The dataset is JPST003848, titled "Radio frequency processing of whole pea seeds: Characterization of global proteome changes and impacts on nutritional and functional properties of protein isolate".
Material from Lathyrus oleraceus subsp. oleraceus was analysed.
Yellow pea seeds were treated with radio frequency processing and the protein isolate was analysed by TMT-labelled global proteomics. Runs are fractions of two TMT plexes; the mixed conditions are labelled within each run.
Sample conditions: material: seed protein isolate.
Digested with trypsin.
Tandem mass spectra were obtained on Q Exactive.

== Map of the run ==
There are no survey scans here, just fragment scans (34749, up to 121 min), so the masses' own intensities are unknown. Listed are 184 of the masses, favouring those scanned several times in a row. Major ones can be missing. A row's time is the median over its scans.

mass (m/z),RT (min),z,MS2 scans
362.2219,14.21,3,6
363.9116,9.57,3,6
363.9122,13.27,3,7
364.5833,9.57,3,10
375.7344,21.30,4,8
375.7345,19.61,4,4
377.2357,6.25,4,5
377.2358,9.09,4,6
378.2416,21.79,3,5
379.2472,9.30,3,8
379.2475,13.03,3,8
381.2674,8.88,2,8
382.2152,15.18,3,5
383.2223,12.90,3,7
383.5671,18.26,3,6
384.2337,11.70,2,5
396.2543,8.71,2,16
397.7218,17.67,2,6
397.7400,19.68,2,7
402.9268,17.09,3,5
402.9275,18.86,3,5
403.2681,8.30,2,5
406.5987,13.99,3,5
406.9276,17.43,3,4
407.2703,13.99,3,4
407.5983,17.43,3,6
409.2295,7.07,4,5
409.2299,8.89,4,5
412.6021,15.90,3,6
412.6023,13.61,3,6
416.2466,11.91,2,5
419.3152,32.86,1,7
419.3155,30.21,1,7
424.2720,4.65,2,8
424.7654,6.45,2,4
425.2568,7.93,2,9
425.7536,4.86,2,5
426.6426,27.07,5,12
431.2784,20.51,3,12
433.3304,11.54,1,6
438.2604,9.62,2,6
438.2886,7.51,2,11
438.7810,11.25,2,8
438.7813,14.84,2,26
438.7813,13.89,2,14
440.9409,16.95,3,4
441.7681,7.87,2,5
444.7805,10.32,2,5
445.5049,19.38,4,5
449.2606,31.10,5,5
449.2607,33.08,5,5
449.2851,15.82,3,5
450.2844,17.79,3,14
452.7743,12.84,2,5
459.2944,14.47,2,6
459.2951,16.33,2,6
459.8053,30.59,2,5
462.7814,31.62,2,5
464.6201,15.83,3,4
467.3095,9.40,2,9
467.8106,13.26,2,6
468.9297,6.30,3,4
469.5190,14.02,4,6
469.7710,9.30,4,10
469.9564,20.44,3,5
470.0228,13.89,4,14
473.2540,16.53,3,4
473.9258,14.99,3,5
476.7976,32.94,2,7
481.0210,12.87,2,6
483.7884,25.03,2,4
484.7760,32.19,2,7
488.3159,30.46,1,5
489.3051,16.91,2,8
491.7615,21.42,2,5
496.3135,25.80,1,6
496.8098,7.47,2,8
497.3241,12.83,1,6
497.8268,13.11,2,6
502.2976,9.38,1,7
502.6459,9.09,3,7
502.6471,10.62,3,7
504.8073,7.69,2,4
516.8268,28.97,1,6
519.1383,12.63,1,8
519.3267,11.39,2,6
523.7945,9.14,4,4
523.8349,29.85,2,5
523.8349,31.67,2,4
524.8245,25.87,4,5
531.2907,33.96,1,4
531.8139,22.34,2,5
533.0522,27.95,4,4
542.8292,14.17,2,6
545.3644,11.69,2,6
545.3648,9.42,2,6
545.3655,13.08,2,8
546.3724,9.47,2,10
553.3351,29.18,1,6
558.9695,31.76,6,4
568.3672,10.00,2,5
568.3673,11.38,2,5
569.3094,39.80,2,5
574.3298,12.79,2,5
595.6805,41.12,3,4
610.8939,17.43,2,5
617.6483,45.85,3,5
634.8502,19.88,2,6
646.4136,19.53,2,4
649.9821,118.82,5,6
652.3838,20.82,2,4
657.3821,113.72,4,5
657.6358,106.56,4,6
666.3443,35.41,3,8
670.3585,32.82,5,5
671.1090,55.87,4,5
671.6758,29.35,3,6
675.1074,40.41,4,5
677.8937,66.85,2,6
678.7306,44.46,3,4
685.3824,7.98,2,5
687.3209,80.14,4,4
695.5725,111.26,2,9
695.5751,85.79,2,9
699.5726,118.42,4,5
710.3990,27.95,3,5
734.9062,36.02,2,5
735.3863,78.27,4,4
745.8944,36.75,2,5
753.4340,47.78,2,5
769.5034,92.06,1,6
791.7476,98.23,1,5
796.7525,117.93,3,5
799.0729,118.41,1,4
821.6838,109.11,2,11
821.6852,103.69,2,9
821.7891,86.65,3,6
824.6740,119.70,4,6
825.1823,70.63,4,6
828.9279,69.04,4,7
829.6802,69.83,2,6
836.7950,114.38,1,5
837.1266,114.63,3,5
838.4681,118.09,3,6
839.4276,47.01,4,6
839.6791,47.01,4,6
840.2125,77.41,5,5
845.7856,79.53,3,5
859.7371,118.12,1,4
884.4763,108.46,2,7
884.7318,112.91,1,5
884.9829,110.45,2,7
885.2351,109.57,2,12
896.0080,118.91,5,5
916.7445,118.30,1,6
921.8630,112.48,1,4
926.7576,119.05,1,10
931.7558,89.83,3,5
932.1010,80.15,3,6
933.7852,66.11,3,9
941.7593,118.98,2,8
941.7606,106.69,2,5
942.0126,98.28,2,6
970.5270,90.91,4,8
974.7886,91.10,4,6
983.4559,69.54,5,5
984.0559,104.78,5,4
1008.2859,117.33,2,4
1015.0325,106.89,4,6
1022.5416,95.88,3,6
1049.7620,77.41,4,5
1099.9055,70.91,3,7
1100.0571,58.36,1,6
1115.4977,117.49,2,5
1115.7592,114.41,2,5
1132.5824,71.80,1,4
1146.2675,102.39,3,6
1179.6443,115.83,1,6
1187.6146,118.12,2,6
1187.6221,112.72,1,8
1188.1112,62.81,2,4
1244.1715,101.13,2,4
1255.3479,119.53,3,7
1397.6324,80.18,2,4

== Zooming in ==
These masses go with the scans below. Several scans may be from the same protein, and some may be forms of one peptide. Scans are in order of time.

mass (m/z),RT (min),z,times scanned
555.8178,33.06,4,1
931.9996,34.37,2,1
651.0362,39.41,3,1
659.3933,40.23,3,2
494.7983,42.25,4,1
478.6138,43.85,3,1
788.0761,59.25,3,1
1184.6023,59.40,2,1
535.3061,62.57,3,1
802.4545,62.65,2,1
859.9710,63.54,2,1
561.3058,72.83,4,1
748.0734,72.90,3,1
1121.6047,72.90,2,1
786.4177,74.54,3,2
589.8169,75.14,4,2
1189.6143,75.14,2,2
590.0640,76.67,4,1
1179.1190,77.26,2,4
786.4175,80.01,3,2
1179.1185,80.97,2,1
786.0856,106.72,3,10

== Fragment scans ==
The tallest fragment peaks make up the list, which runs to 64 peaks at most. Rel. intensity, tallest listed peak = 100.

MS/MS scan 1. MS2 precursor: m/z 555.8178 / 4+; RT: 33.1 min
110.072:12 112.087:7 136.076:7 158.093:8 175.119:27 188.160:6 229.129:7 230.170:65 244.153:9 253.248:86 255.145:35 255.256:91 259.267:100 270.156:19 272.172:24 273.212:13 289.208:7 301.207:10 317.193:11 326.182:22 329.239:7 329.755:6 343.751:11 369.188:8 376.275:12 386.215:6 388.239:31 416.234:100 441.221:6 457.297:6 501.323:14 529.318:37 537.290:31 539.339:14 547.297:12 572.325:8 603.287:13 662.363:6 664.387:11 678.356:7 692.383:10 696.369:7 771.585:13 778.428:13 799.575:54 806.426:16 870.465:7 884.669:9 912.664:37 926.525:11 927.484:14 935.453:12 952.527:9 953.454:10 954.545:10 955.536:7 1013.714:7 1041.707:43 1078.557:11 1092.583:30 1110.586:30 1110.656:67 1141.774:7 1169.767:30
Candidates, best first:
  [+229.1629]-K[+229.1629]VLLEQQEQEPQHR (almost certain)
Labelled peaks:
110.072 12 imm(H)
112.087 7 imm(R-NH3)
136.076 7 ?
158.093 8 y1-NH3
175.119 27 y1
188.160 6 ?
229.129 7 ?
230.170 65 tag ion
244.153 9 ?
253.248 86 ?
255.145 35 ?
255.256 91 ?
259.267 100 ?
270.156 19 ?
272.172 24 ?
273.212 13 ?
289.208 7 ?
301.207 10 ?
317.193 11 ?
326.182 22 ?
329.239 7 ?
329.755 6 ?
343.751 11 b2^2
369.188 8 ?
376.275 12 ?
386.215 6 ?
388.239 31 ?
416.234 100 ?
441.221 6 ?
457.297 6 ?
501.323 14 ?
529.318 37 ?
537.290 31 y4
539.339 14 ?
547.297 12 ?
572.325 8 ?
603.287 13 ?
662.363 6 ?
664.387 11 ?
678.356 7 ?
692.383 10 ?
696.369 7 ?
771.585 13 a3
778.428 13 ?
799.575 54 b3
806.426 16 ?
870.465 7 ?
884.669 9 a4
912.664 37 b4
926.525 11 ?
927.484 14 ?
935.453 12 ?
952.527 9 ?
953.454 10 ?
954.545 10 ?
955.536 7 ?
1013.714 7 a5
1041.707 43 b5
1078.557 11 ?
1092.583 30 ?
1110.586 30 ?
1110.656 67 ?
1141.774 7 a6
1169.767 30 b6

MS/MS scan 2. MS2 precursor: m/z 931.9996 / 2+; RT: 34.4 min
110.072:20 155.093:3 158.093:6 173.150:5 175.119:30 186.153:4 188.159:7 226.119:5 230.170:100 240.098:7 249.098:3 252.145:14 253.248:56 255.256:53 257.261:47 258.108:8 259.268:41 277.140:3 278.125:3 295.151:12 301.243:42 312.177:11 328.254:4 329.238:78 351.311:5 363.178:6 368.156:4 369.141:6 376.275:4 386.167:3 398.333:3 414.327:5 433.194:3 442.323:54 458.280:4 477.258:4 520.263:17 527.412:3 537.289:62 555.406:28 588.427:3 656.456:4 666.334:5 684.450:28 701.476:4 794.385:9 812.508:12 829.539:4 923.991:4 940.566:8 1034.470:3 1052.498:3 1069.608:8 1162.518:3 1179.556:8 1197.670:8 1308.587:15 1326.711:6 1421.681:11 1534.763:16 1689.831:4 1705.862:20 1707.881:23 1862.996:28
Against scan 1, this peptide measures about 357.26 Da lighter. Recurring here: that scan's y1 and y4. Shifted by that mass: that scan's b3 to 442.323 (b2 here), b4 to 555.406 (b3 here), b5 to 684.450 (b4 here), b6 to 812.508 (b5 here).
Candidates, best first:
  [+229.1629]-VLLEQQEQEPQHR (almost certain)
Labelled peaks:
110.072 20 imm(H)
155.093 3 ?
158.093 6 y1-NH3
173.150 5 ?
175.119 30 y1
186.153 4 ?
188.159 7 ?
226.119 5 PQ internal
230.170 100 tag ion
240.098 7 EQ-H2O internal
249.098 3 ?
252.145 14 ?
253.248 56 ?
255.256 53 ?
257.261 47 ?
258.108 8 EQ internal
259.268 41 ?
277.140 3 ?
278.125 3 ?
295.151 12 y2-NH3
301.243 42 a1
312.177 11 y2
328.254 4 ?
329.238 78 b1
351.311 5 ?
363.178 6 PQH internal
368.156 4 EQQ-H2O internal
369.141 6 ?
376.275 4 ?
386.167 3 EQQ internal
398.333 3 ?
414.327 5 a2
433.194 3 ?
442.323 54 b2
458.280 4 ?
477.258 4 ?
520.263 17 y4-NH3
527.412 3 a3
537.289 62 y4
555.406 28 b3
588.427 3 ?
656.456 4 a4
666.334 5 y5
684.450 28 b4
701.476 4 ?
794.385 9 y6
812.508 12 b5
829.539 4 ?
923.991 4 ?
940.566 8 b6
1034.470 3 y8-NH3
1052.498 3 ?
1069.608 8 b7
1162.518 3 y9-NH3
1179.556 8 y9
1197.670 8 b8
1308.587 15 y10
1326.711 6 b9
1421.681 11 y11
1534.763 16 y12
1689.831 4 ?
1705.862 20 ?
1707.881 23 ?
1862.996 28 p

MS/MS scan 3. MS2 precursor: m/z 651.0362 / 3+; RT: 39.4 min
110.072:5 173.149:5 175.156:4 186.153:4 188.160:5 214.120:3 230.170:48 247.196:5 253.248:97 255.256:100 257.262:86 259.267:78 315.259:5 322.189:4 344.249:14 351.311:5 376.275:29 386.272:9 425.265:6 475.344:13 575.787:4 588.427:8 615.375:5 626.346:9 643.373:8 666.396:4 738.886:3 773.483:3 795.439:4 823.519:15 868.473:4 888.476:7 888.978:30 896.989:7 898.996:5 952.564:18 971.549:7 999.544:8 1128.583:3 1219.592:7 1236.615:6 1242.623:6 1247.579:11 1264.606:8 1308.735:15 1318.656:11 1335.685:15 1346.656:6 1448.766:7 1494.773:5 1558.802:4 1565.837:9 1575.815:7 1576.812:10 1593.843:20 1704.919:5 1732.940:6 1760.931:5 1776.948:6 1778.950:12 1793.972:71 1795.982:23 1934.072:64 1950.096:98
Candidates, best first:
  [+229.1629]-RQEINEENVIVK[+229.1629] + a sodium ion in place of a proton (+21.982 Da) (site open) (highly likely)
Labelled peaks:
110.072 5 ?
173.149 5 ?
175.156 4 ?
186.153 4 ?
188.160 5 ?
214.120 3 ?
230.170 48 tag ion
247.196 5 ?
253.248 97 ?
255.256 100 ?
257.262 86 ?
259.267 78 ?
315.259 5 ?
322.189 4 b3^2
344.249 14 y4^2
351.311 5 ?
376.275 29 y1
386.272 9 b1
425.265 6 ?
475.344 13 y2
575.787 4 b7^2
588.427 8 y3
615.375 5 a3
626.346 9 b3-NH3
643.373 8 b3
666.396 4 ?
738.886 3 b10^2
773.483 3 ?
795.439 4 ?
823.519 15 ?
868.473 4 ?
888.476 7 ?
888.978 30 ?
896.989 7 ?
898.996 5 ?
952.564 18 y6
971.549 7 a6
999.544 8 b6
1128.583 3 ?
1219.592 7 ?
1236.615 6 a8
1242.623 6 ?
1247.579 11 b8-NH3
1264.606 8 b8
1308.735 15 y9
1318.656 11 ?
1335.685 15 ?
1346.656 6 b9-NH3
1448.766 7 ?
1494.773 5 ?
1558.802 4 b11-NH3
1565.837 9 y11
1575.815 7 b11
1576.812 10 b11 13C
1593.843 20 ?
1704.919 5 ?
1732.940 6 ?
1760.931 5 ?
1776.948 6 ?
1778.950 12 ?
1793.972 71 ?
1795.982 23 ?
1934.072 64 ?
1950.096 98 ?

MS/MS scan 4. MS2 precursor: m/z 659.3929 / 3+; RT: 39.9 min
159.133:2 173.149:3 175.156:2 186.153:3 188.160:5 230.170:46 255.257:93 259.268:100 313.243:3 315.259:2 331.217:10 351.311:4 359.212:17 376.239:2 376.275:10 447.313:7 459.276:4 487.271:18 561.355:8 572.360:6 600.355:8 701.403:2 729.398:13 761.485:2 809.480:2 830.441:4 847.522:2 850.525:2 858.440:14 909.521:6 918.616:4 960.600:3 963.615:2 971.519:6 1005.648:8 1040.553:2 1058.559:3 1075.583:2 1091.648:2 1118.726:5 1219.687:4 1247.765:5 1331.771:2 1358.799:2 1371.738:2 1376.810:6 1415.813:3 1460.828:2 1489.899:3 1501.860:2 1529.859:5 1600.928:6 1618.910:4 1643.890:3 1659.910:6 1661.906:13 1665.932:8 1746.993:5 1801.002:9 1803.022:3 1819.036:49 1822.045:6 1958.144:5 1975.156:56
Candidates, best first:
  [+229.1629]-EQIEELSK[+229.1629]NAK[+229.1629] (almost certain)
Labelled peaks:
159.133 2 ?
173.149 3 ?
175.156 2 ?
186.153 3 ?
188.160 5 ?
230.170 46 tag ion
255.257 93 ?
259.268 100 ?
313.243 3 ?
315.259 2 ?
331.217 10 a1
351.311 4 ?
359.212 17 b1
376.239 2 ?
376.275 10 y1
447.313 7 y2
459.276 4 a2
487.271 18 b2
561.355 8 y3
572.360 6 a3
600.355 8 b3
701.403 2 a4
729.398 13 b4
761.485 2 ?
809.480 2 y10^2
830.441 4 a5
847.522 2 ?
850.525 2 ?
858.440 14 b5
909.521 6 ?
918.616 4 y4
960.600 3 ?
963.615 2 ?
971.519 6 b6
1005.648 8 y5
1040.553 2 b7-H2O
1058.559 3 b7
1075.583 2 ?
1091.648 2 ?
1118.726 5 y6
1219.687 4 ?
1247.765 5 y7
1331.771 2 ?
1358.799 2 y8-H2O
1371.738 2 ?
1376.810 6 y8
1415.813 3 b8
1460.828 2 ?
1489.899 3 y9
1501.860 2 a9
1529.859 5 b9
1600.928 6 y10-NH3
1618.910 4 ?
1643.890 3 ?
1659.910 6 ?
1661.906 13 ?
1665.932 8 ?
1746.993 5 ?
1801.002 9 ?
1803.022 3 ?
1819.036 49 ?
1822.045 6 ?
1958.144 5 ?
1975.156 56 ?

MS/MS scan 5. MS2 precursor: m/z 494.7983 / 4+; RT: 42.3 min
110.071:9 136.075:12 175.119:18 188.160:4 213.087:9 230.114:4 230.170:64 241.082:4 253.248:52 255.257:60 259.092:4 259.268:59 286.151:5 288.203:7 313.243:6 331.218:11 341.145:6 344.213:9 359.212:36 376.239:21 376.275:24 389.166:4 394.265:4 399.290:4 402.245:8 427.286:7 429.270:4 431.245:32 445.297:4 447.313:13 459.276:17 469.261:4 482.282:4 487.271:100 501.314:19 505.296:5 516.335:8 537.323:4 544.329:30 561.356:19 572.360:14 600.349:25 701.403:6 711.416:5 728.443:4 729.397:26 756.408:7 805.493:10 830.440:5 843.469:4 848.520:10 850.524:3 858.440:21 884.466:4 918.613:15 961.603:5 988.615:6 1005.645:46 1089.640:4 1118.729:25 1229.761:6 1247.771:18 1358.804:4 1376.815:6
The same neutral mass as scan 4, in a different charge state, but 2 min later. The peaks in common include scan 4's y1, y2, y3, y4, y5, y6, y7 and y8.
Candidates, best first:
  [+229.1629]-EQIEELSK[+229.1629]NAK[+229.1629] (almost certain)
Labelled peaks:
110.071 9 ?
136.075 12 ?
175.119 18 ?
188.160 4 ?
213.087 9 ?
230.114 4 ?
230.170 64 tag ion
241.082 4 EE-H2O internal
253.248 52 ?
255.257 60 ?
259.092 4 EE internal
259.268 59 ?
286.151 5 ?
288.203 7 ?
313.243 6 ?
331.218 11 a1
341.145 6 ?
344.213 9 ?
359.212 36 b1
376.239 21 ?
376.275 24 y1
389.166 4 ?
394.265 4 ?
399.290 4 ?
402.245 8 ?
427.286 7 SK[+229.1629]-H2O internal
429.270 4 ?
431.245 32 ?
445.297 4 SK[+229.1629] internal
447.313 13 y2
459.276 17 a2
469.261 4 b2-H2O
482.282 4 ?
487.271 100 b2
501.314 19 ?
505.296 5 ?
516.335 8 ?
537.323 4 ?
544.329 30 y3-NH3
561.356 19 y3
572.360 14 a3
600.349 25 b3
701.403 6 a4
711.416 5 ?
728.443 4 ?
729.397 26 b4
756.408 7 ?
805.493 10 ?
830.440 5 a5
843.469 4 ?
848.520 10 ?
850.524 3 ?
858.440 21 b5
884.466 4 ?
918.613 15 y4
961.603 5 ?
988.615 6 y5-NH3
1005.645 46 y5
1089.640 4 ?
1118.729 25 y6
1229.761 6 y7-H2O
1247.771 18 y7
1358.804 4 y8-H2O
1376.815 6 y8

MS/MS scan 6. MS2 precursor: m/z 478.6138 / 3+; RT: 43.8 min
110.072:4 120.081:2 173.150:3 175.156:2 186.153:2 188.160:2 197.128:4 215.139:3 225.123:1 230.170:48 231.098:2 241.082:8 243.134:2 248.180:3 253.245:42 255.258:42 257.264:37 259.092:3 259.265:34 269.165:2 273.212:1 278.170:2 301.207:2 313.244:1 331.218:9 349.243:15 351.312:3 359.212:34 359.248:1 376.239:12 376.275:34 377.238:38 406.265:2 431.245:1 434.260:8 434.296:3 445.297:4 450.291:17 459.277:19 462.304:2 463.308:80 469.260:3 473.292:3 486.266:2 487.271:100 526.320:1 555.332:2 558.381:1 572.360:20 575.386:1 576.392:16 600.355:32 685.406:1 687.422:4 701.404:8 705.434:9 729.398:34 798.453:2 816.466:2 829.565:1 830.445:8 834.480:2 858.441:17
Compared with scan 4, this peptide measures about 542.34 Da lighter. The peaks in common include scan 4's b1, b2, b3, b4, b5 and y1. Moved by the same mass: that scan's y5 to 463.308 (y2 here), y6 to 576.392 (y3 here), y7 to 705.434 (y4 here), y8 to 834.480 (y5 here).
Candidates, best first:
  [+229.1629]-EQIEELSK[+229.1629] (almost certain)
Labelled peaks:
110.072 4 ?
120.081 2 ?
173.150 3 ?
175.156 2 ?
186.153 2 ?
188.160 2 ?
197.128 4 ?
215.139 3 IE-CO internal
225.123 1 IE-H2O internal
230.170 48 tag ion
231.098 2 EE-CO internal
241.082 8 EE-H2O internal
243.134 2 IE internal
248.180 3 ?
253.245 42 ?
255.258 42 ?
257.264 37 ?
259.092 3 EE internal
259.265 34 ?
269.165 2 ?
273.212 1 ?
278.170 2 ?
301.207 2 ?
313.244 1 ?
331.218 9 a1
349.243 15 ?
351.312 3 ?
359.212 34 b1
359.248 1 y1-NH3
376.239 12 ?
376.275 34 y1
377.238 38 ?
406.265 2 ?
431.245 1 ?
434.260 8 ?
434.296 3 ?
445.297 4 y2-H2O
450.291 17 ?
459.277 19 a2
462.304 2 ?
463.308 80 y2
469.260 3 b2-H2O
473.292 3 ?
486.266 2 ?
487.271 100 b2
526.320 1 ?
555.332 2 ?
558.381 1 y3-H2O
572.360 20 a3
575.386 1 ?
576.392 16 y3
600.355 32 b3
685.406 1 ?
687.422 4 y4-H2O
701.404 8 a4
705.434 9 y4
729.398 34 b4
798.453 2 ?
816.466 2 y5-H2O
829.565 1 ?
830.445 8 a5
834.480 2 y5
858.441 17 b5

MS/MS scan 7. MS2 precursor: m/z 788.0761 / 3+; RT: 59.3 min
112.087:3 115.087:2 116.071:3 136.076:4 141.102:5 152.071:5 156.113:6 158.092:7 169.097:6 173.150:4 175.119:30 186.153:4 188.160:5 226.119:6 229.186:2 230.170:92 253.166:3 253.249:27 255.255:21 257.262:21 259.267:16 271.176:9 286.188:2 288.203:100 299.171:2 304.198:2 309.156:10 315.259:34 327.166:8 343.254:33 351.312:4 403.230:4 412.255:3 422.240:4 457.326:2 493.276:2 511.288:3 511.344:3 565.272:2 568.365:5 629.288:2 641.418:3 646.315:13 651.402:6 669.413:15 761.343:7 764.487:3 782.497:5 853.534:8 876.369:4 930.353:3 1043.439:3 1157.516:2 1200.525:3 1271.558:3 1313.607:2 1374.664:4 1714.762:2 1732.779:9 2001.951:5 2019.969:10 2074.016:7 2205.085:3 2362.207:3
Candidates, best first: no reliable match

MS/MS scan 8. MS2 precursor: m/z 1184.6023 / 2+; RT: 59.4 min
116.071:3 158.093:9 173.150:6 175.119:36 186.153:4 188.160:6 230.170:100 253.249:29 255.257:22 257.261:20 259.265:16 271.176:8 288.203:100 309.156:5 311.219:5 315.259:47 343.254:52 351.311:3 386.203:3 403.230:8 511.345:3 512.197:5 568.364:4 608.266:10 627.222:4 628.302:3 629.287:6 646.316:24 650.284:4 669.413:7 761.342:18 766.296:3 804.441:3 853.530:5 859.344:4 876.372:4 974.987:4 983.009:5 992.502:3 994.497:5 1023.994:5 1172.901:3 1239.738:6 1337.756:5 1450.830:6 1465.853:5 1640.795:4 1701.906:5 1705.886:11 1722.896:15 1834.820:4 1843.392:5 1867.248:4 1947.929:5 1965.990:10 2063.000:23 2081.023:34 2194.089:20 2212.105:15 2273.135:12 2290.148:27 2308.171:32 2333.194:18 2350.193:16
Candidates, best first:
  [+229.1629]-LPAGTIAYLANRDDNEDLR plus a sodium ion in place of a proton (+21.982 Da), site not determined (highly likely)
Labelled peaks:
116.071 3 ?
158.093 9 y1-NH3
173.150 6 ?
175.119 36 y1
186.153 4 ?
188.160 6 ?
230.170 100 tag ion
253.249 29 ?
255.257 22 ?
257.261 20 ?
259.265 16 ?
271.176 8 y2-NH3
288.203 100 y2
309.156 5 ?
311.219 5 ?
315.259 47 a1
343.254 52 b1
351.311 3 ?
386.203 3 y3-NH3
403.230 8 y3
511.345 3 b3
512.197 5 ?
568.364 4 b4
608.266 10 ?
627.222 4 ?
628.302 3 y5-H2O
629.287 6 y5-NH3
646.316 24 y5
650.284 4 ?
669.413 7 b5
761.342 18 y6
766.296 3 ?
804.441 3 b13^2
853.530 5 b7
859.344 4 ?
876.372 4 ?
974.987 4 b16-NH3^2
983.009 5 ?
992.502 3 ?
994.497 5 ?
1023.994 5 ?
1172.901 3 ?
1239.738 6 ?
1337.756 5 ?
1450.830 6 ?
1465.853 5 ?
1640.795 4 ?
1701.906 5 ?
1705.886 11 b14-NH3
1722.896 15 b14
1834.820 4 ?
1843.392 5 ?
1867.248 4 ?
1947.929 5 ?
1965.990 10 b16
2063.000 23 b17-H2O
2081.023 34 b17
2194.089 20 b18
2212.105 15 ?
2273.135 12 ?
2290.148 27 ?
2308.171 32 ?
2333.194 18 ?
2350.193 16 ?

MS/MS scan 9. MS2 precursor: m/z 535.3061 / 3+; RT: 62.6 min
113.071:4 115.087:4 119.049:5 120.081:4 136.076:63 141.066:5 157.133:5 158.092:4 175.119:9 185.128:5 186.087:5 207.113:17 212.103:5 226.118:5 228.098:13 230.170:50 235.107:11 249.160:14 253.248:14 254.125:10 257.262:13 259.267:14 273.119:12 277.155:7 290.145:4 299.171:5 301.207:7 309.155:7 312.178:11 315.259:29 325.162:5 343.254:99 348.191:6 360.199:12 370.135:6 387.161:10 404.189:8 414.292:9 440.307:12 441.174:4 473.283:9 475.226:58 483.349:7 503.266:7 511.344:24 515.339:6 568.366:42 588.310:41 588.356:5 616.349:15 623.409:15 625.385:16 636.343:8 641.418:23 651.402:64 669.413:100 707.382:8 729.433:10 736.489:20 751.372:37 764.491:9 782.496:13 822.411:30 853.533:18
Against scan 8, this peptide measures about 764.29 Da lighter. Recurring here: that scan's b1, b3, b4, b5 and b7.
Candidates, best first:
  [+229.1629]-LPAGTIAYLANRD (almost certain)
Labelled peaks:
113.071 4 ?
115.087 4 ?
119.049 5 ?
120.081 4 ?
136.076 63 imm(Y)
141.066 5 ?
157.133 5 IA-CO internal
158.092 4 AN-CO internal
175.119 9 ?
185.128 5 IA internal
186.087 5 AN internal
207.113 17 AY-CO internal
212.103 5 ?
226.118 5 PAG internal
228.098 13 ?
230.170 50 tag ion
235.107 11 AY internal
249.160 14 YL-CO internal
253.248 14 ?
254.125 10 ?
257.262 13 ?
259.267 14 ?
273.119 12 y2-NH3
277.155 7 YL internal
290.145 4 y2
299.171 5 LAN internal
301.207 7 ?
309.155 7 ?
312.178 11 ?
315.259 29 a1
325.162 5 ?
343.254 99 b1
348.191 6 IAY internal
360.199 12 ?
370.135 6 ?
387.161 10 y3-NH3
404.189 8 y3
414.292 9 ?
440.307 12 b2
441.174 4 ?
473.283 9 ?
475.226 58 y4
483.349 7 a3
503.266 7 ?
511.344 24 b3
515.339 6 ?
568.366 42 b4
588.310 41 y5
588.356 5 ?
616.349 15 ?
623.409 15 ?
625.385 16 ?
636.343 8 ?
641.418 23 a5
651.402 64 b5-H2O
669.413 100 b5
707.382 8 ?
729.433 10 ?
736.489 20 ?
751.372 37 y6
764.491 9 b6-H2O
782.496 13 b6
822.411 30 y7
853.533 18 b7

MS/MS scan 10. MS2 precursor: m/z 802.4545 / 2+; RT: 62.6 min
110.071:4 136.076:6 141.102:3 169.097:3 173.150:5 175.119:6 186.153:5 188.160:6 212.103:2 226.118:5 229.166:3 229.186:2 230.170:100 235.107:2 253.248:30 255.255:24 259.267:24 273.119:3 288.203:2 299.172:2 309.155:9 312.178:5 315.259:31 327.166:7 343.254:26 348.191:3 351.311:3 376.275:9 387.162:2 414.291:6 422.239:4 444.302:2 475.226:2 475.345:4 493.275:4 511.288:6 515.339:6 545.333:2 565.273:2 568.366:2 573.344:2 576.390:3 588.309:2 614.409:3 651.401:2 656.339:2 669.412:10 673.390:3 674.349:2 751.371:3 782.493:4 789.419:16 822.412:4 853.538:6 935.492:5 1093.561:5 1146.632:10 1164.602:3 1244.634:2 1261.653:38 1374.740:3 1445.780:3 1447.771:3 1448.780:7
Same neutral mass as scan 9, at another charge and at about the same time. Recurring here: that scan's b4, b5, b6, b7, y4, y5, y6 and y7.
Candidates, best first:
  [+229.1629]-LPAGTIAYLANRD (almost certain)
Labelled peaks:
110.071 4 ?
136.076 6 imm(Y)
141.102 3 ?
169.097 3 ?
173.150 5 ?
175.119 6 ?
186.153 5 ?
188.160 6 ?
212.103 2 ?
226.118 5 PAG internal
229.166 3 ?
229.186 2 ?
230.170 100 tag ion
235.107 2 ?
253.248 30 ?
255.255 24 ?
259.267 24 ?
273.119 3 y2-NH3
288.203 2 ?
299.172 2 LAN internal
309.155 9 ?
312.178 5 ?
315.259 31 a1
327.166 7 PAGT internal
343.254 26 b1
348.191 3 IAY internal
351.311 3 ?
376.275 9 ?
387.162 2 y3-NH3
414.291 6 ?
422.239 4 ?
444.302 2 ?
475.226 2 y4
475.345 4 ?
493.275 4 ?
511.288 6 PAGTIA internal
515.339 6 ?
545.333 2 ?
565.273 2 ?
568.366 2 b4
573.344 2 ?
576.390 3 ?
588.309 2 y5
614.409 3 ?
651.401 2 b5-H2O
656.339 2 ?
669.412 10 b5
673.390 3 ?
674.349 2 ?
751.371 3 y6
782.493 4 b6
789.419 16 ?
822.412 4 y7
853.538 6 b7
935.492 5 y8
1093.561 5 y10
1146.632 10 ?
1164.602 3 y11
1244.634 2 y12-NH3
1261.653 38 y12
1374.740 3 ?
1445.780 3 ?
1447.771 3 ?
1448.780 7 ?

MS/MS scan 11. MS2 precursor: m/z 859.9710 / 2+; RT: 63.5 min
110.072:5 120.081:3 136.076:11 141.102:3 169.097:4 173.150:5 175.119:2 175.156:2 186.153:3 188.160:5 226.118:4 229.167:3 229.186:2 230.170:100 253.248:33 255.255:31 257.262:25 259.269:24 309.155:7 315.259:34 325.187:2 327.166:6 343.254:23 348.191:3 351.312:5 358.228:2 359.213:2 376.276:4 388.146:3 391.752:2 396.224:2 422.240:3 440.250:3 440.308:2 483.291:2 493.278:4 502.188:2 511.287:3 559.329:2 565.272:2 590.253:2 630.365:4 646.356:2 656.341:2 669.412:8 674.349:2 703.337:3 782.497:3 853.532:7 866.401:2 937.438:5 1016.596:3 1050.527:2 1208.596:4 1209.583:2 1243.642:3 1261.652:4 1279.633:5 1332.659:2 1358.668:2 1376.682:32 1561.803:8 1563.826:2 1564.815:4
Against scan 9, this peptide measures about 115.03 Da heavier. Recurring here: scan 9's b1, b2, b5, b6 and b7. Shifted by that mass: scan 9's y4 to 590.253 (y5 here), y5 to 703.337 (y6 here), y6 to 866.401 (y7 here), y7 to 937.438 (y8 here).
Candidates, best first:
  [+229.1629]-LPAGTIAYLANRDD (almost certain)
Labelled peaks:
110.072 5 ?
120.081 3 ?
136.076 11 imm(Y)
141.102 3 ?
169.097 4 ?
173.150 5 ?
175.119 2 ?
175.156 2 ?
186.153 3 ?
188.160 5 ?
226.118 4 PAG internal
229.167 3 ?
229.186 2 ?
230.170 100 tag ion
253.248 33 ?
255.255 31 ?
257.262 25 ?
259.269 24 ?
309.155 7 ?
315.259 34 a1
325.187 2 ?
327.166 6 PAGT internal
343.254 23 b1
348.191 3 IAY internal
351.312 5 ?
358.228 2 ?
359.213 2 ?
376.276 4 ?
388.146 3 y3-NH3
391.752 2 ?
396.224 2 ?
422.240 3 ?
440.250 3 PAGTI internal
440.308 2 b2
483.291 2 ?
493.278 4 ?
502.188 2 y4-NH3
511.287 3 PAGTIA internal
559.329 2 ?
565.272 2 ?
590.253 2 y5
630.365 4 ?
646.356 2 ?
656.341 2 ?
669.412 8 b5
674.349 2 ?
703.337 3 y6
782.497 3 b6
853.532 7 b7
866.401 2 y7
937.438 5 y8
1016.596 3 b8
1050.527 2 y9
1208.596 4 y11
1209.583 2 ?
1243.642 3 ?
1261.652 4 ?
1279.633 5 y12
1332.659 2 ?
1358.668 2 y13-H2O
1376.682 32 y13
1561.803 8 ?
1563.826 2 ?
1564.815 4 ?

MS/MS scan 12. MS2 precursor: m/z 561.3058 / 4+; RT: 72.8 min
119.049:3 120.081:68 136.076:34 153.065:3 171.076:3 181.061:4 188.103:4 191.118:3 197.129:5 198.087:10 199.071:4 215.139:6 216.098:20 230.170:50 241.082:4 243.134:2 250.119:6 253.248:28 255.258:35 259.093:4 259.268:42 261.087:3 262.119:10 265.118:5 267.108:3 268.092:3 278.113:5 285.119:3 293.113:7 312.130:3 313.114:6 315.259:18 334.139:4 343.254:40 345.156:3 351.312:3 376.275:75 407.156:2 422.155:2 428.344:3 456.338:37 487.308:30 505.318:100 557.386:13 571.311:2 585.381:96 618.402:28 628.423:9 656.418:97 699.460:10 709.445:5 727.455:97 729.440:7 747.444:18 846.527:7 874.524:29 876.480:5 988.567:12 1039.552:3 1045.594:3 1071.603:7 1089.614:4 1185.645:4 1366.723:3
Candidates, best first:
  [+229.1629]-ILEAAFNTNYEEIEK[+229.1629] (almost certain)
Labelled peaks:
119.049 3 ?
120.081 68 imm(F)
136.076 34 imm(Y)
153.065 3 ?
171.076 3 ?
181.061 4 ?
188.103 4 NT-CO internal
191.118 3 ?
197.129 5 ?
198.087 10 NT-H2O internal
199.071 4 ?
215.139 6 LE-CO internal
216.098 20 NT internal
230.170 50 tag ion
241.082 4 EE-H2O internal
243.134 2 LE internal
250.119 6 NY-CO internal
253.248 28 ?
255.258 35 ?
259.093 4 EE internal
259.268 42 ?
261.087 3 ?
262.119 10 FN internal
265.118 5 YE-CO internal
267.108 3 ?
268.092 3 ?
278.113 5 NY internal
285.119 3 ?
293.113 7 YE internal
312.130 3 ?
313.114 6 ?
315.259 18 a1
334.139 4 ?
343.254 40 b1
345.156 3 ?
351.312 3 ?
376.275 75 y1
407.156 2 NYE internal
422.155 2 YEE internal
428.344 3 a2
456.338 37 b2
487.308 30 y2-H2O
505.318 100 y2
557.386 13 a3
571.311 2 ?
585.381 96 b3
618.402 28 y3
628.423 9 a4
656.418 97 b4
699.460 10 a5
709.445 5 b5-H2O
727.455 97 b5
729.440 7 y4-H2O
747.444 18 y4
846.527 7 a6
874.524 29 b6
876.480 5 y5
988.567 12 b7
1039.552 3 y6
1045.594 3 ?
1071.603 7 b8-H2O
1089.614 4 b8
1185.645 4 b9-H2O
1366.723 3 b10

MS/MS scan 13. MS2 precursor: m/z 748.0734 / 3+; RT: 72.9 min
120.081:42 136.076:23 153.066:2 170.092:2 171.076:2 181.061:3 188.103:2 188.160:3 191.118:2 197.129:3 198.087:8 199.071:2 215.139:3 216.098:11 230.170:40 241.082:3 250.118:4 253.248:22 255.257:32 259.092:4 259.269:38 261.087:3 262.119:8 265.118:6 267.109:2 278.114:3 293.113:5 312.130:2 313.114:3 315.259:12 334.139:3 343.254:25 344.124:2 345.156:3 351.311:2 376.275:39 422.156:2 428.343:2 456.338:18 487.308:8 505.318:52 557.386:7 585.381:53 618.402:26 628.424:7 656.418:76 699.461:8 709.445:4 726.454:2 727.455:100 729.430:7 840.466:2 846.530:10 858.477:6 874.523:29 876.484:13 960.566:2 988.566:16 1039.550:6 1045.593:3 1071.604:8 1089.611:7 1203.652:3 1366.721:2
The same neutral mass as scan 12, in a different charge state and at about the same time. Shared peaks include scan 12's b7, b8, b10, y1, y2, y3, y5 and y6.
Candidates, best first:
  [+229.1629]-ILEAAFNTNYEEIEK[+229.1629] (almost certain)
Labelled peaks:
120.081 42 imm(F)
136.076 23 imm(Y)
153.066 2 ?
170.092 2 ?
171.076 2 ?
181.061 3 ?
188.103 2 NT-CO internal
188.160 3 ?
191.118 2 ?
197.129 3 ?
198.087 8 NT-H2O internal
199.071 2 ?
215.139 3 ?
216.098 11 NT internal
230.170 40 tag ion
241.082 3 EE-H2O internal
250.118 4 NY-CO internal
253.248 22 ?
255.257 32 ?
259.092 4 EE internal
259.269 38 ?
261.087 3 ?
262.119 8 FN internal
265.118 6 YE-CO internal
267.109 2 ?
278.114 3 NY internal
293.113 5 YE internal
312.130 2 ?
313.114 3 ?
315.259 12 a1
334.139 3 ?
343.254 25 b1
344.124 2 ?
345.156 3 ?
351.311 2 ?
376.275 39 y1
422.156 2 YEE internal
428.343 2 a2
456.338 18 b2
487.308 8 y2-H2O
505.318 52 y2
557.386 7 a3
585.381 53 b3
618.402 26 y3
628.424 7 a4
656.418 76 b4
699.461 8 a5
709.445 4 b5-H2O
726.454 2 ?
727.455 100 b5
729.430 7 y4-H2O
840.466 2 ?
846.530 10 a6
858.477 6 y5-H2O
874.523 29 b6
876.484 13 y5
960.566 2 a7
988.566 16 b7
1039.550 6 y6
1045.593 3 ?
1071.604 8 b8-H2O
1089.611 7 b8
1203.652 3 b9
1366.721 2 b10

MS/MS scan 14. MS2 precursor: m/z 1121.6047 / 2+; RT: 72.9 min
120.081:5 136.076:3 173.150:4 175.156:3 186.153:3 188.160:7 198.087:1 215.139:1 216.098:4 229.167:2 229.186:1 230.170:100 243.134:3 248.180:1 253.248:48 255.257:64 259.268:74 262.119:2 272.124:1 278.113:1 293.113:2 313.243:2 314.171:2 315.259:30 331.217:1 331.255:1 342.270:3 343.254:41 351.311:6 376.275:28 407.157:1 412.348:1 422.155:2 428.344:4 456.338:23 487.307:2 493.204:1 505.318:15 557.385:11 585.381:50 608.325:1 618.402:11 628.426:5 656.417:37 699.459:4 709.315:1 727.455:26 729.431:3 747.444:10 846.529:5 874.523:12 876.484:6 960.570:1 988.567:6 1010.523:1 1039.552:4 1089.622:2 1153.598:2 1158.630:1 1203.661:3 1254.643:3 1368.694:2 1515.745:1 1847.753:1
Same neutral mass as scan 12, in a different charge state and at about the same time. The peaks in common include scan 12's b7, b8, y1, y2, y3, y4, y5 and y6.
Candidates, best first:
  [+229.1629]-ILEAAFNTNYEEIEK[+229.1629] (almost certain)
Labelled peaks:
120.081 5 imm(F)
136.076 3 imm(Y)
173.150 4 ?
175.156 3 ?
186.153 3 ?
188.160 7 ?
198.087 1 NT-H2O internal
215.139 1 LE-CO internal
216.098 4 NT internal
229.167 2 ?
229.186 1 ?
230.170 100 tag ion
243.134 3 LE internal
248.180 1 ?
253.248 48 ?
255.257 64 ?
259.268 74 ?
262.119 2 FN internal
272.124 1 EAA internal
278.113 1 NY internal
293.113 2 YE internal
313.243 2 ?
314.171 2 LEA internal
315.259 30 a1
331.217 1 ?
331.255 1 ?
342.270 3 ?
343.254 41 b1
351.311 6 ?
376.275 28 y1
407.157 1 NYE internal
412.348 1 ?
422.155 2 YEE internal
428.344 4 a2
456.338 23 b2
487.307 2 y2-H2O
493.204 1 NTNY internal
505.318 15 y2
557.385 11 a3
585.381 50 b3
608.325 1 ?
618.402 11 y3
628.426 5 a4
656.417 37 b4
699.459 4 a5
709.315 1 ?
727.455 26 b5
729.431 3 y4-H2O
747.444 10 y4
846.529 5 a6
874.523 12 b6
876.484 6 y5
960.570 1 a7
988.567 6 b7
1010.523 1 ?
1039.552 4 y6
1089.622 2 b8
1153.598 2 y7
1158.630 1 ?
1203.661 3 b9
1254.643 3 y8
1368.694 2 y9
1515.745 1 y10
1847.753 1 ?

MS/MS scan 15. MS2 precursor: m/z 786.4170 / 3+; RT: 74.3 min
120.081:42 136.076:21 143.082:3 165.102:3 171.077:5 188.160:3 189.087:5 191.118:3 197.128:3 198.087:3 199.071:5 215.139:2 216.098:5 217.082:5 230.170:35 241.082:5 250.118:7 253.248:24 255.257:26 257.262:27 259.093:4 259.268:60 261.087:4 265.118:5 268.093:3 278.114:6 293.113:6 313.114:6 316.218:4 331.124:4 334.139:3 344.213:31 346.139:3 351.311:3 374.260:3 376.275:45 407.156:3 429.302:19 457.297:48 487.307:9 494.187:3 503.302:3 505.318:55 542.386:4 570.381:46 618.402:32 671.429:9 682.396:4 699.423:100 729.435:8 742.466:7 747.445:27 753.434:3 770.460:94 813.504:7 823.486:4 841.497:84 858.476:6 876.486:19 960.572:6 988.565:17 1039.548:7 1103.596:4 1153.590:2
Candidates, best first:
  [+229.1629]-NILEAAFNTDYEEIEK[+229.1629] (highly likely)
Labelled peaks:
120.081 42 imm(F)
136.076 21 imm(Y)
143.082 3 AA internal
165.102 3 ?
171.077 5 ?
188.160 3 ?
189.087 5 TD-CO internal
191.118 3 ?
197.128 3 ?
198.087 3 NT-H2O internal
199.071 5 TD-H2O internal
215.139 2 ?
216.098 5 NT internal
217.082 5 TD internal
230.170 35 tag ion
241.082 5 EE-H2O internal
250.118 7 ?
253.248 24 ?
255.257 26 ?
257.262 27 ?
259.093 4 EE internal
259.268 60 ?
261.087 4 ?
265.118 5 YE-CO internal
268.093 3 ?
278.114 6 ?
293.113 6 YE internal
313.114 6 NTD-H2O internal
316.218 4 a1
331.124 4 NTD internal
334.139 3 ?
344.213 31 b1
346.139 3 ?
351.311 3 ?
374.260 3 ?
376.275 45 y1
407.156 3 ?
429.302 19 a2
457.297 48 b2
487.307 9 y2-H2O
494.187 3 NTDY internal
503.302 3 ?
505.318 55 y2
542.386 4 a3
570.381 46 b3
618.402 32 y3
671.429 9 a4
682.396 4 b4-NH3
699.423 100 b4
729.435 8 y4-H2O
742.466 7 a5
747.445 27 y4
753.434 3 b5-NH3
770.460 94 b5
813.504 7 a6
823.486 4 b6-H2O
841.497 84 b6
858.476 6 y5-H2O
876.486 19 y5
960.572 6 a7
988.565 17 b7
1039.548 7 y6
1103.596 4 ?
1153.590 2 ?

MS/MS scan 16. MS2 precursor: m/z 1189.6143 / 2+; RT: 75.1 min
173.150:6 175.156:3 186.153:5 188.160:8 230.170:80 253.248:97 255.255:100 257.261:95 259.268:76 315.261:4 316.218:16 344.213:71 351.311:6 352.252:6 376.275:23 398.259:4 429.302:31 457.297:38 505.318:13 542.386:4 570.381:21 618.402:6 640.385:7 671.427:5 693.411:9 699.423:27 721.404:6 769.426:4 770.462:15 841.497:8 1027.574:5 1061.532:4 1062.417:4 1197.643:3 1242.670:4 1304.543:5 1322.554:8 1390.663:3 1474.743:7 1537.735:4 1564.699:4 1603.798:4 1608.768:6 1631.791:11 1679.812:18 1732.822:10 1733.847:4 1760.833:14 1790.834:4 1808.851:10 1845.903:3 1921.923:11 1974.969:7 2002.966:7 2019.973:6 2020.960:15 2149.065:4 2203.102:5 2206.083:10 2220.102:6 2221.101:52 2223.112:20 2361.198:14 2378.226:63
Compared with scan 13, the neutral mass is about 136.02 Da heavier. Shared peaks include scan 13's y1, y2 and y3.
Candidates, best first:
  [+229.1629]-NILEAAFNTNYEEIEK[+229.1629] plus a sodium ion in place of a proton (+21.982 Da), site not determined (highly likely)
Labelled peaks:
173.150 6 ?
175.156 3 ?
186.153 5 ?
188.160 8 ?
230.170 80 tag ion
253.248 97 ?
255.255 100 ?
257.261 95 ?
259.268 76 ?
315.261 4 ?
316.218 16 a1
344.213 71 b1
351.311 6 ?
352.252 6 ?
376.275 23 y1
398.259 4 ?
429.302 31 a2
457.297 38 b2
505.318 13 y2
542.386 4 a3
570.381 21 b3
618.402 6 y3
640.385 7 ?
671.427 5 a4
693.411 9 ?
699.423 27 b4
721.404 6 ?
769.426 4 ?
770.462 15 b5
841.497 8 b6
1027.574 5 ?
1061.532 4 y6
1062.417 4 ?
1197.643 3 ?
1242.670 4 ?
1304.543 5 ?
1322.554 8 ?
1390.663 3 y9
1474.743 7 ?
1537.735 4 y10
1564.699 4 ?
1603.798 4 a12
1608.768 6 y11
1631.791 11 b12
1679.812 18 y12
1732.822 10 ?
1733.847 4 ?
1760.833 14 b13
1790.834 4 y13-H2O
1808.851 10 y13
1845.903 3 ?
1921.923 11 y14
1974.969 7 a15
2002.966 7 b15
2019.973 6 ?
2020.960 15 ?
2149.065 4 ?
2203.102 5 ?
2206.083 10 ?
2220.102 6 ?
2221.101 52 ?
2223.112 20 ?
2361.198 14 ?
2378.226 63 p

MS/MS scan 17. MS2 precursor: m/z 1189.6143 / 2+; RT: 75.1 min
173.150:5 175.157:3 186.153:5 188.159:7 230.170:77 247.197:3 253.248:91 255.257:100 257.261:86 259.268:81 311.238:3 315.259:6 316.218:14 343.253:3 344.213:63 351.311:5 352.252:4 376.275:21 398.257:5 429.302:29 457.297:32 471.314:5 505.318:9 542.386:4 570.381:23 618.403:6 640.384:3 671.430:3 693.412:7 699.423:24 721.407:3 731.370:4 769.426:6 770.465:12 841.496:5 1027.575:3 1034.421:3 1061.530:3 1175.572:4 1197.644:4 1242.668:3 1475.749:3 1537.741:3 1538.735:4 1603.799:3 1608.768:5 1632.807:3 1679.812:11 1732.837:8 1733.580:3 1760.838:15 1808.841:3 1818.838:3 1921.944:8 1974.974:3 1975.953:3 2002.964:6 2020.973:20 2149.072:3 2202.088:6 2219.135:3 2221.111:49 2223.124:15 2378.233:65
Same precursor as scan 16 and at about the same time. A modification may sit on another residue here, which would move the fragments between the two sites. The peaks in common include that scan's y2, y3, y6, y10, y11, y12, y13 and y14.
Candidates, best first:
  [+229.1629]-NILEAAFNTNYEEIEK[+229.1629] and a sodium ion in place of a proton (+21.982 Da), position not fixed by the fragments (highly likely)
Labelled peaks:
173.150 5 ?
175.157 3 ?
186.153 5 ?
188.159 7 ?
230.170 77 tag ion
247.197 3 ?
253.248 91 ?
255.257 100 ?
257.261 86 ?
259.268 81 ?
311.238 3 ?
315.259 6 ?
316.218 14 a1
343.253 3 ?
344.213 63 b1
351.311 5 ?
352.252 4 ?
376.275 21 y1
398.257 5 ?
429.302 29 a2
457.297 32 b2
471.314 5 ?
505.318 9 y2
542.386 4 a3
570.381 23 b3
618.403 6 y3
640.384 3 ?
671.430 3 a4
693.412 7 ?
699.423 24 b4
721.407 3 ?
731.370 4 ?
769.426 6 y4
770.465 12 b5
841.496 5 b6
1027.575 3 ?
1034.421 3 ?
1061.530 3 y6
1175.572 4 y7
1197.644 4 ?
1242.668 3 ?
1475.749 3 ?
1537.741 3 y10
1538.735 4 y10 13C
1603.799 3 ?
1608.768 5 y11
1632.807 3 ?
1679.812 11 y12
1732.837 8 a13
1733.580 3 ?
1760.838 15 b13
1808.841 3 y13
1818.838 3 ?
1921.944 8 y14
1974.974 3 ?
1975.953 3 ?
2002.964 6 b15
2020.973 20 ?
2149.072 3 ?
2202.088 6 ?
2219.135 3 ?
2221.111 49 ?
2223.124 15 ?
2378.233 65 p

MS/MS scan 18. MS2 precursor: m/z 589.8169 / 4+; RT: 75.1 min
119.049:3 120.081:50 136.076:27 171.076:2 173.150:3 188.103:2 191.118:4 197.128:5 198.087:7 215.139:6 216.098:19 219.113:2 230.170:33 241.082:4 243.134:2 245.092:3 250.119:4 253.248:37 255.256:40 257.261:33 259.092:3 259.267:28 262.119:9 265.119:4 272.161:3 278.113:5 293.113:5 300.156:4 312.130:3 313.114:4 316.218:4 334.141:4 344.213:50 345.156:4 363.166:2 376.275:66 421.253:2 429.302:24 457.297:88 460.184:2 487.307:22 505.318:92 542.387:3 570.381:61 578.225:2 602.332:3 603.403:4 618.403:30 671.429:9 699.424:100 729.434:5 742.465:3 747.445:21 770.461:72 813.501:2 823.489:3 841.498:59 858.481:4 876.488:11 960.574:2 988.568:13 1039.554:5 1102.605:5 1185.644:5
Relative to scan 16, this peptide measures about 21.98 Da lighter. The peaks in common include scan 16's b2, b3, b4, b5, b6, y1, y2 and y3. Moved by the same mass: scan 16's y6 to 1039.554.
Candidates, best first:
  [+229.1629]-NILEAAFNTNYEEIEK[+229.1629] (almost certain)
Labelled peaks:
119.049 3 ?
120.081 50 imm(F)
136.076 27 imm(Y)
171.076 2 ?
173.150 3 ?
188.103 2 NT-CO internal
191.118 4 AF-CO internal
197.128 5 ?
198.087 7 NT-H2O internal
215.139 6 LE-CO internal
216.098 19 NT internal
219.113 2 AF internal
230.170 33 tag ion
241.082 4 EE-H2O internal
243.134 2 LE internal
245.092 3 ?
250.119 4 NY-CO internal
253.248 37 ?
255.256 40 ?
257.261 33 ?
259.092 3 EE internal
259.267 28 ?
262.119 9 FN internal
265.119 4 YE-CO internal
272.161 3 ?
278.113 5 NY internal
293.113 5 YE internal
300.156 4 ?
312.130 3 ?
313.114 4 ?
316.218 4 a1
334.141 4 ?
344.213 50 b1
345.156 4 FNT-H2O internal
363.166 2 FNT internal
376.275 66 y1
421.253 2 ?
429.302 24 a2
457.297 88 b2
460.184 2 ?
487.307 22 y2-H2O
505.318 92 y2
542.387 3 a3
570.381 61 b3
578.225 2 ?
602.332 3 ?
603.403 4 ?
618.403 30 y3
671.429 9 a4
699.424 100 b4
729.434 5 y4-H2O
742.465 3 a5
747.445 21 y4
770.461 72 b5
813.501 2 a6
823.489 3 b6-H2O
841.498 59 b6
858.481 4 y5-H2O
876.488 11 y5
960.574 2 a7
988.568 13 b7
1039.554 5 y6
1102.605 5 b8
1185.644 5 b9-H2O

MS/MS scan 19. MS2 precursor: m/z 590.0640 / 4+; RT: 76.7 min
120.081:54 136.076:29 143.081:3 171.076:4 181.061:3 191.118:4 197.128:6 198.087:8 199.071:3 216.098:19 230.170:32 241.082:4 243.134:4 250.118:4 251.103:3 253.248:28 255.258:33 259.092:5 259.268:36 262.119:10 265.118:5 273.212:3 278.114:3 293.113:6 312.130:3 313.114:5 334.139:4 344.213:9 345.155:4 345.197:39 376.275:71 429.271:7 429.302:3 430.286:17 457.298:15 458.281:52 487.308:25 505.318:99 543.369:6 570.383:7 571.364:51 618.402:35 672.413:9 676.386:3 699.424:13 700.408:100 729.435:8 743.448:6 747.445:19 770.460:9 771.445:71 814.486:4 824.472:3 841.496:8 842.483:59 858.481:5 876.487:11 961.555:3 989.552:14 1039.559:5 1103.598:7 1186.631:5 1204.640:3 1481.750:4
Same neutral mass as scan 15, at another charge, but 2 min later. The peaks in common include that scan's b5, b6, y1, y2, y3, y4, y5 and y6.
Candidates, best first:
  [+229.1629]-NILEAAFNTDYEEIEK[+229.1629] (almost certain)
Labelled peaks:
120.081 54 imm(F)
136.076 29 imm(Y)
143.081 3 ?
171.076 4 ?
181.061 3 ?
191.118 4 ?
197.128 6 ?
198.087 8 ?
199.071 3 ?
216.098 19 ?
230.170 32 tag ion
241.082 4 ?
243.134 4 ?
250.118 4 ?
251.103 3 ?
253.248 28 ?
255.258 33 ?
259.092 5 ?
259.268 36 ?
262.119 10 ?
265.118 5 ?
273.212 3 ?
278.114 3 ?
293.113 6 ?
312.130 3 ?
313.114 5 ?
334.139 4 ?
344.213 9 b1
345.155 4 ?
345.197 39 ?
376.275 71 y1
429.271 7 ?
429.302 3 a2
430.286 17 ?
457.298 15 b2
458.281 52 ?
487.308 25 y2-H2O
505.318 99 y2
543.369 6 ?
570.383 7 b3
571.364 51 ?
618.402 35 y3
672.413 9 ?
676.386 3 ?
699.424 13 b4
700.408 100 ?
729.435 8 y4-H2O
743.448 6 ?
747.445 19 y4
770.460 9 b5
771.445 71 ?
814.486 4 ?
824.472 3 b6-NH3
841.496 8 b6
842.483 59 ?
858.481 5 y5-H2O
876.487 11 y5
961.555 3 ?
989.552 14 ?
1039.559 5 y6
1103.598 7 ?
1186.631 5 b9-NH3
1204.640 3 ?
1481.750 4 b11

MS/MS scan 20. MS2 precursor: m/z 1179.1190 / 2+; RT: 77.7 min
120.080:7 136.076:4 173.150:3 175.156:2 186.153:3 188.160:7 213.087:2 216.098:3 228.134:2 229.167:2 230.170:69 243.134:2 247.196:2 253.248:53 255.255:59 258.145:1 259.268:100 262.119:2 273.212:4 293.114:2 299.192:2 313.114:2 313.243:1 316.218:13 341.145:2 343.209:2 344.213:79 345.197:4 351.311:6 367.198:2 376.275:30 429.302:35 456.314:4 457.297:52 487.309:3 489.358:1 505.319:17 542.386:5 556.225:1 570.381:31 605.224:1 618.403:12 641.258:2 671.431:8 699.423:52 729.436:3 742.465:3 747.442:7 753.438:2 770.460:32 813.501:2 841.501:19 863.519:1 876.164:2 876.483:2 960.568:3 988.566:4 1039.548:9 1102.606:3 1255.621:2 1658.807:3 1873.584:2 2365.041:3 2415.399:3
Same neutral mass as scan 19, at another charge. Shared peaks include scan 19's b5, b6, y1, y2, y3, y4, y5 and y6.
Candidates, best first:
  [+229.1629]-NILEAAFNTDYEEIEK[+229.1629] (almost certain)
Labelled peaks:
120.080 7 imm(F)
136.076 4 imm(Y)
173.150 3 ?
175.156 2 ?
186.153 3 ?
188.160 7 ?
213.087 2 ?
216.098 3 NT internal
228.134 2 ?
229.167 2 ?
230.170 69 tag ion
243.134 2 LE internal
247.196 2 ?
253.248 53 ?
255.255 59 ?
258.145 1 ?
259.268 100 ?
262.119 2 FN internal
273.212 4 ?
293.114 2 YE internal
299.192 2 ?
313.114 2 ?
313.243 1 ?
316.218 13 a1
341.145 2 ?
343.209 2 ?
344.213 79 b1
345.197 4 ?
351.311 6 ?
367.198 2 ?
376.275 30 y1
429.302 35 a2
456.314 4 ?
457.297 52 b2
487.309 3 y2-H2O
489.358 1 ?
505.319 17 y2
542.386 5 a3
556.225 1 ?
570.381 31 b3
605.224 1 ?
618.403 12 y3
641.258 2 ?
671.431 8 a4
699.423 52 b4
729.436 3 y4-H2O
742.465 3 a5
747.442 7 y4
753.438 2 b5-NH3
770.460 32 b5
813.501 2 a6
841.501 19 b6
863.519 1 ?
876.164 2 ?
876.483 2 y5
960.568 3 a7
988.566 4 b7
1039.548 9 y6
1102.606 3 b8
1255.621 2 y8
1658.807 3 y12
1873.584 2 ?
2365.041 3 ?
2415.399 3 ?

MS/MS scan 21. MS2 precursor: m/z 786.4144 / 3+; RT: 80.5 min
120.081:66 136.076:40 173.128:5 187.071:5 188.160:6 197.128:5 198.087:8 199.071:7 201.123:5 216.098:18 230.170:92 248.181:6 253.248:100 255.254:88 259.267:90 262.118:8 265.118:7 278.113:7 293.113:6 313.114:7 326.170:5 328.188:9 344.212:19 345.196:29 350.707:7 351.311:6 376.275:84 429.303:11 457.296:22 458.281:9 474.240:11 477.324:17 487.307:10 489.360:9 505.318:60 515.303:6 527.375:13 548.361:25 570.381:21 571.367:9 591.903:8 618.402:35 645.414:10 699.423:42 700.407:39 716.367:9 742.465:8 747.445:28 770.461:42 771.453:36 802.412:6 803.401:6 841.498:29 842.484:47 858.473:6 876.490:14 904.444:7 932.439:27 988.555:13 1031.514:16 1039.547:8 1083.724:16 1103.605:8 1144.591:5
Same neutral mass as scan 20, at another charge, but 3 min later. Recurring here: that scan's b5, b6, y1, y2, y3, y4, y5 and y6.
Candidates, best first:
  [+229.1629]-NILEAAFNTDYEEIEK[+229.1629] (almost certain)
Labelled peaks:
120.081 66 imm(F)
136.076 40 imm(Y)
173.128 5 ?
187.071 5 ?
188.160 6 ?
197.128 5 ?
198.087 8 ?
199.071 7 ?
201.123 5 ?
216.098 18 ?
230.170 92 tag ion
248.181 6 ?
253.248 100 ?
255.254 88 ?
259.267 90 ?
262.118 8 ?
265.118 7 ?
278.113 7 ?
293.113 6 ?
313.114 7 ?
326.170 5 ?
328.188 9 ?
344.212 19 b1
345.196 29 ?
350.707 7 ?
351.311 6 ?
376.275 84 y1
429.303 11 a2
457.296 22 b2
458.281 9 ?
474.240 11 ?
477.324 17 ?
487.307 10 y2-H2O
489.360 9 ?
505.318 60 y2
515.303 6 ?
527.375 13 ?
548.361 25 ?
570.381 21 b3
571.367 9 ?
591.903 8 ?
618.402 35 y3
645.414 10 ?
699.423 42 b4
700.407 39 ?
716.367 9 ?
742.465 8 a5
747.445 28 y4
770.461 42 b5
771.453 36 ?
802.412 6 ?
803.401 6 ?
841.498 29 b6
842.484 47 ?
858.473 6 y5-H2O
876.490 14 y5
904.444 7 ?
932.439 27 ?
988.555 13 ?
1031.514 16 ?
1039.547 8 y6
1083.724 16 ?
1103.605 8 ?
1144.591 5 ?

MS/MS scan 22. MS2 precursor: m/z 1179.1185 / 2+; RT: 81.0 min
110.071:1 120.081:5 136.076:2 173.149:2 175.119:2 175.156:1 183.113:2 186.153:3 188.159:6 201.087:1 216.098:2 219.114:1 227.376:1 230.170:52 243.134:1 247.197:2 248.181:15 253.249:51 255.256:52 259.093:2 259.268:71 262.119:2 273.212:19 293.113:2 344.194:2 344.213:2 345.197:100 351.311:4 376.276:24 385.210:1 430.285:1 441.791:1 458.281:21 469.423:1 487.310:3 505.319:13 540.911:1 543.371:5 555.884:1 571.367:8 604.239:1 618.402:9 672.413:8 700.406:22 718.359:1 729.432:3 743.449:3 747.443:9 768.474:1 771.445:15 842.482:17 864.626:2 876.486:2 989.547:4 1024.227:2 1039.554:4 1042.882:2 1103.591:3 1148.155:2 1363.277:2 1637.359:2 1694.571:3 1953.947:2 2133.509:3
Relative to scan 18, this peptide measures about 0.98 Da heavier. Shared peaks include that scan's y1, y2, y3, y4, y5 and y6. Shifted by that mass: that scan's b1 to 345.197, b2 to 458.281, b3 to 571.367, b4 to 700.406, b5 to 771.445.
Candidates, best first:
  [+229.1629]-N[+0.9840]ILEAAFNTNYEEIEK[+229.1629] (almost certain)
Labelled peaks:
110.071 1 ?
120.081 5 imm(F)
136.076 2 imm(Y)
173.149 2 ?
175.119 2 ?
175.156 1 ?
183.113 2 ?
186.153 3 ?
188.159 6 ?
201.087 1 EA internal
216.098 2 NT internal
219.114 1 AF internal
227.376 1 ?
230.170 52 tag ion
243.134 1 LE internal
247.197 2 ?
248.181 15 ?
253.249 51 ?
255.256 52 ?
259.093 2 EE internal
259.268 71 ?
262.119 2 FN internal
273.212 19 ?
293.113 2 YE internal
344.194 2 ?
344.213 2 ?
345.197 100 b1
351.311 4 ?
376.276 24 y1
385.210 1 LEAA internal
430.285 1 a2
441.791 1 ?
458.281 21 b2
469.423 1 ?
487.310 3 y2-H2O
505.319 13 y2
540.911 1 ?
543.371 5 a3
555.884 1 ?
571.367 8 b3
604.239 1 ?
618.402 9 y3
672.413 8 a4
700.406 22 b4
718.359 1 ?
729.432 3 y4-H2O
743.449 3 a5
747.443 9 y4
768.474 1 ?
771.445 15 b5
842.482 17 b6
864.626 2 ?
876.486 2 y5
989.547 4 b7
1024.227 2 ?
1039.554 4 y6
1042.882 2 ?
1103.591 3 b8
1148.155 2 ?
1363.277 2 ?
1637.359 2 ?
1694.571 3 ?
1953.947 2 ?
2133.509 3 ?

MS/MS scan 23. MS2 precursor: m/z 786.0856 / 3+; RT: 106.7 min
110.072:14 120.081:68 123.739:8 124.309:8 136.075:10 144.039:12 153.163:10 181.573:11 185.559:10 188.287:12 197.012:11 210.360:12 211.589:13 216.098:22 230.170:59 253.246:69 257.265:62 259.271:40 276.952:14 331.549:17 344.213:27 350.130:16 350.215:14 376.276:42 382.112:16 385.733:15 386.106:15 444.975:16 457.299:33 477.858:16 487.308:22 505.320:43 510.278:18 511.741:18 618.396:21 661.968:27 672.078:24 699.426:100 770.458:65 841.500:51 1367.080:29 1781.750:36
The same neutral mass as scan 18, in a different charge state, but 32 min later. The peaks in common include that scan's b1, b2, b4, b5, b6, y1, y2 and y3.
Candidates, best first:
  [+229.1629]-NILEAAFNTNYEEIEK[+229.1629] (almost certain)
Labelled peaks:
110.072 14 ?
120.081 68 imm(F)
123.739 8 ?
124.309 8 ?
136.075 10 imm(Y)
144.039 12 ?
153.163 10 ?
181.573 11 ?
185.559 10 ?
188.287 12 ?
197.012 11 ?
210.360 12 ?
211.589 13 ?
216.098 22 NT internal
230.170 59 tag ion
253.246 69 ?
257.265 62 ?
259.271 40 ?
276.952 14 ?
331.549 17 ?
344.213 27 b1
350.130 16 ?
350.215 14 ?
376.276 42 y1
382.112 16 ?
385.733 15 ?
386.106 15 ?
444.975 16 ?
457.299 33 b2
477.858 16 ?
487.308 22 y2-H2O
505.320 43 y2
510.278 18 ?
511.741 18 ?
618.396 21 y3
661.968 27 ?
672.078 24 ?
699.426 100 b4
770.458 65 b5
841.500 51 b6
1367.080 29 ?
1781.750 36 ?

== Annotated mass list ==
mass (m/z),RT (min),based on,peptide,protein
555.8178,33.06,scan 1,[+229.1629]-K[+229.1629]VLLEQQEQEPQHR,vc-2
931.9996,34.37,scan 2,[+229.1629]-VLLEQQEQEPQHR,vc-2
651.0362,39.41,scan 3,"[+229.1629]-RQEINEENVIVK[+229.1629] and a sodium ion in place of a proton (+21.982 Da), position not fixed by the fragments",vc-2
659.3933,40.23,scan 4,[+229.1629]-EQIEELSK[+229.1629]NAK[+229.1629],vc-2
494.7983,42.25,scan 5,[+229.1629]-EQIEELSK[+229.1629]NAK[+229.1629],vc-2
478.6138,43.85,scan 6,[+229.1629]-EQIEELSK[+229.1629],vc-2
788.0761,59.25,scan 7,unknown,-
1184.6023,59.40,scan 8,"[+229.1629]-LPAGTIAYLANRDDNEDLR and a sodium ion in place of a proton (+21.982 Da), position not fixed by the fragments",vc-2
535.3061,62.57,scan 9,[+229.1629]-LPAGTIAYLANRD,vc-2
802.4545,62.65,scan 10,[+229.1629]-LPAGTIAYLANRD,vc-2
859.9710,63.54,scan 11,[+229.1629]-LPAGTIAYLANRDD,vc-2
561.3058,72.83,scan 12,[+229.1629]-ILEAAFNTNYEEIEK[+229.1629],vc-2
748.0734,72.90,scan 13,[+229.1629]-ILEAAFNTNYEEIEK[+229.1629],vc-2
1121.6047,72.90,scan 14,[+229.1629]-ILEAAFNTNYEEIEK[+229.1629],vc-2
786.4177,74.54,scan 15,[+229.1629]-NILEAAFNTDYEEIEK[+229.1629],vc-2 (or a close relative)
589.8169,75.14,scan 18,[+229.1629]-NILEAAFNTNYEEIEK[+229.1629],vc-2
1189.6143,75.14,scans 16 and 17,"[+229.1629]-NILEAAFNTNYEEIEK[+229.1629], carrying a sodium ion in place of a proton (+21.982 Da) at an undetermined site",vc-2
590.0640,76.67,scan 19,[+229.1629]-NILEAAFNTDYEEIEK[+229.1629],vc-2 (or a close relative)
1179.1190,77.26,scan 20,[+229.1629]-NILEAAFNTDYEEIEK[+229.1629],vc-2 (or a close relative)
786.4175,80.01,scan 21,[+229.1629]-NILEAAFNTDYEEIEK[+229.1629],vc-2 (or a close relative)
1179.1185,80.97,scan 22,[+229.1629]-N[+0.9840]ILEAAFNTNYEEIEK[+229.1629],vc-2
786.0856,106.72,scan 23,[+229.1629]-NILEAAFNTNYEEIEK[+229.1629],vc-2

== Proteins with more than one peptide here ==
- Scans 1, 2, 3, 4, 5, 6, 8, 9, 10, 11, 12, 13, 14, 15, 16, 17, 18, 19, 20, 21, 22 and 23: 11 peptides of Vicilin 47k (vc-2, D3VNE0). These scans cover residues 127-145, 180-208, 214-225 and 229-239 of its 441 residues. 1 of the peptides could also come from a close relative.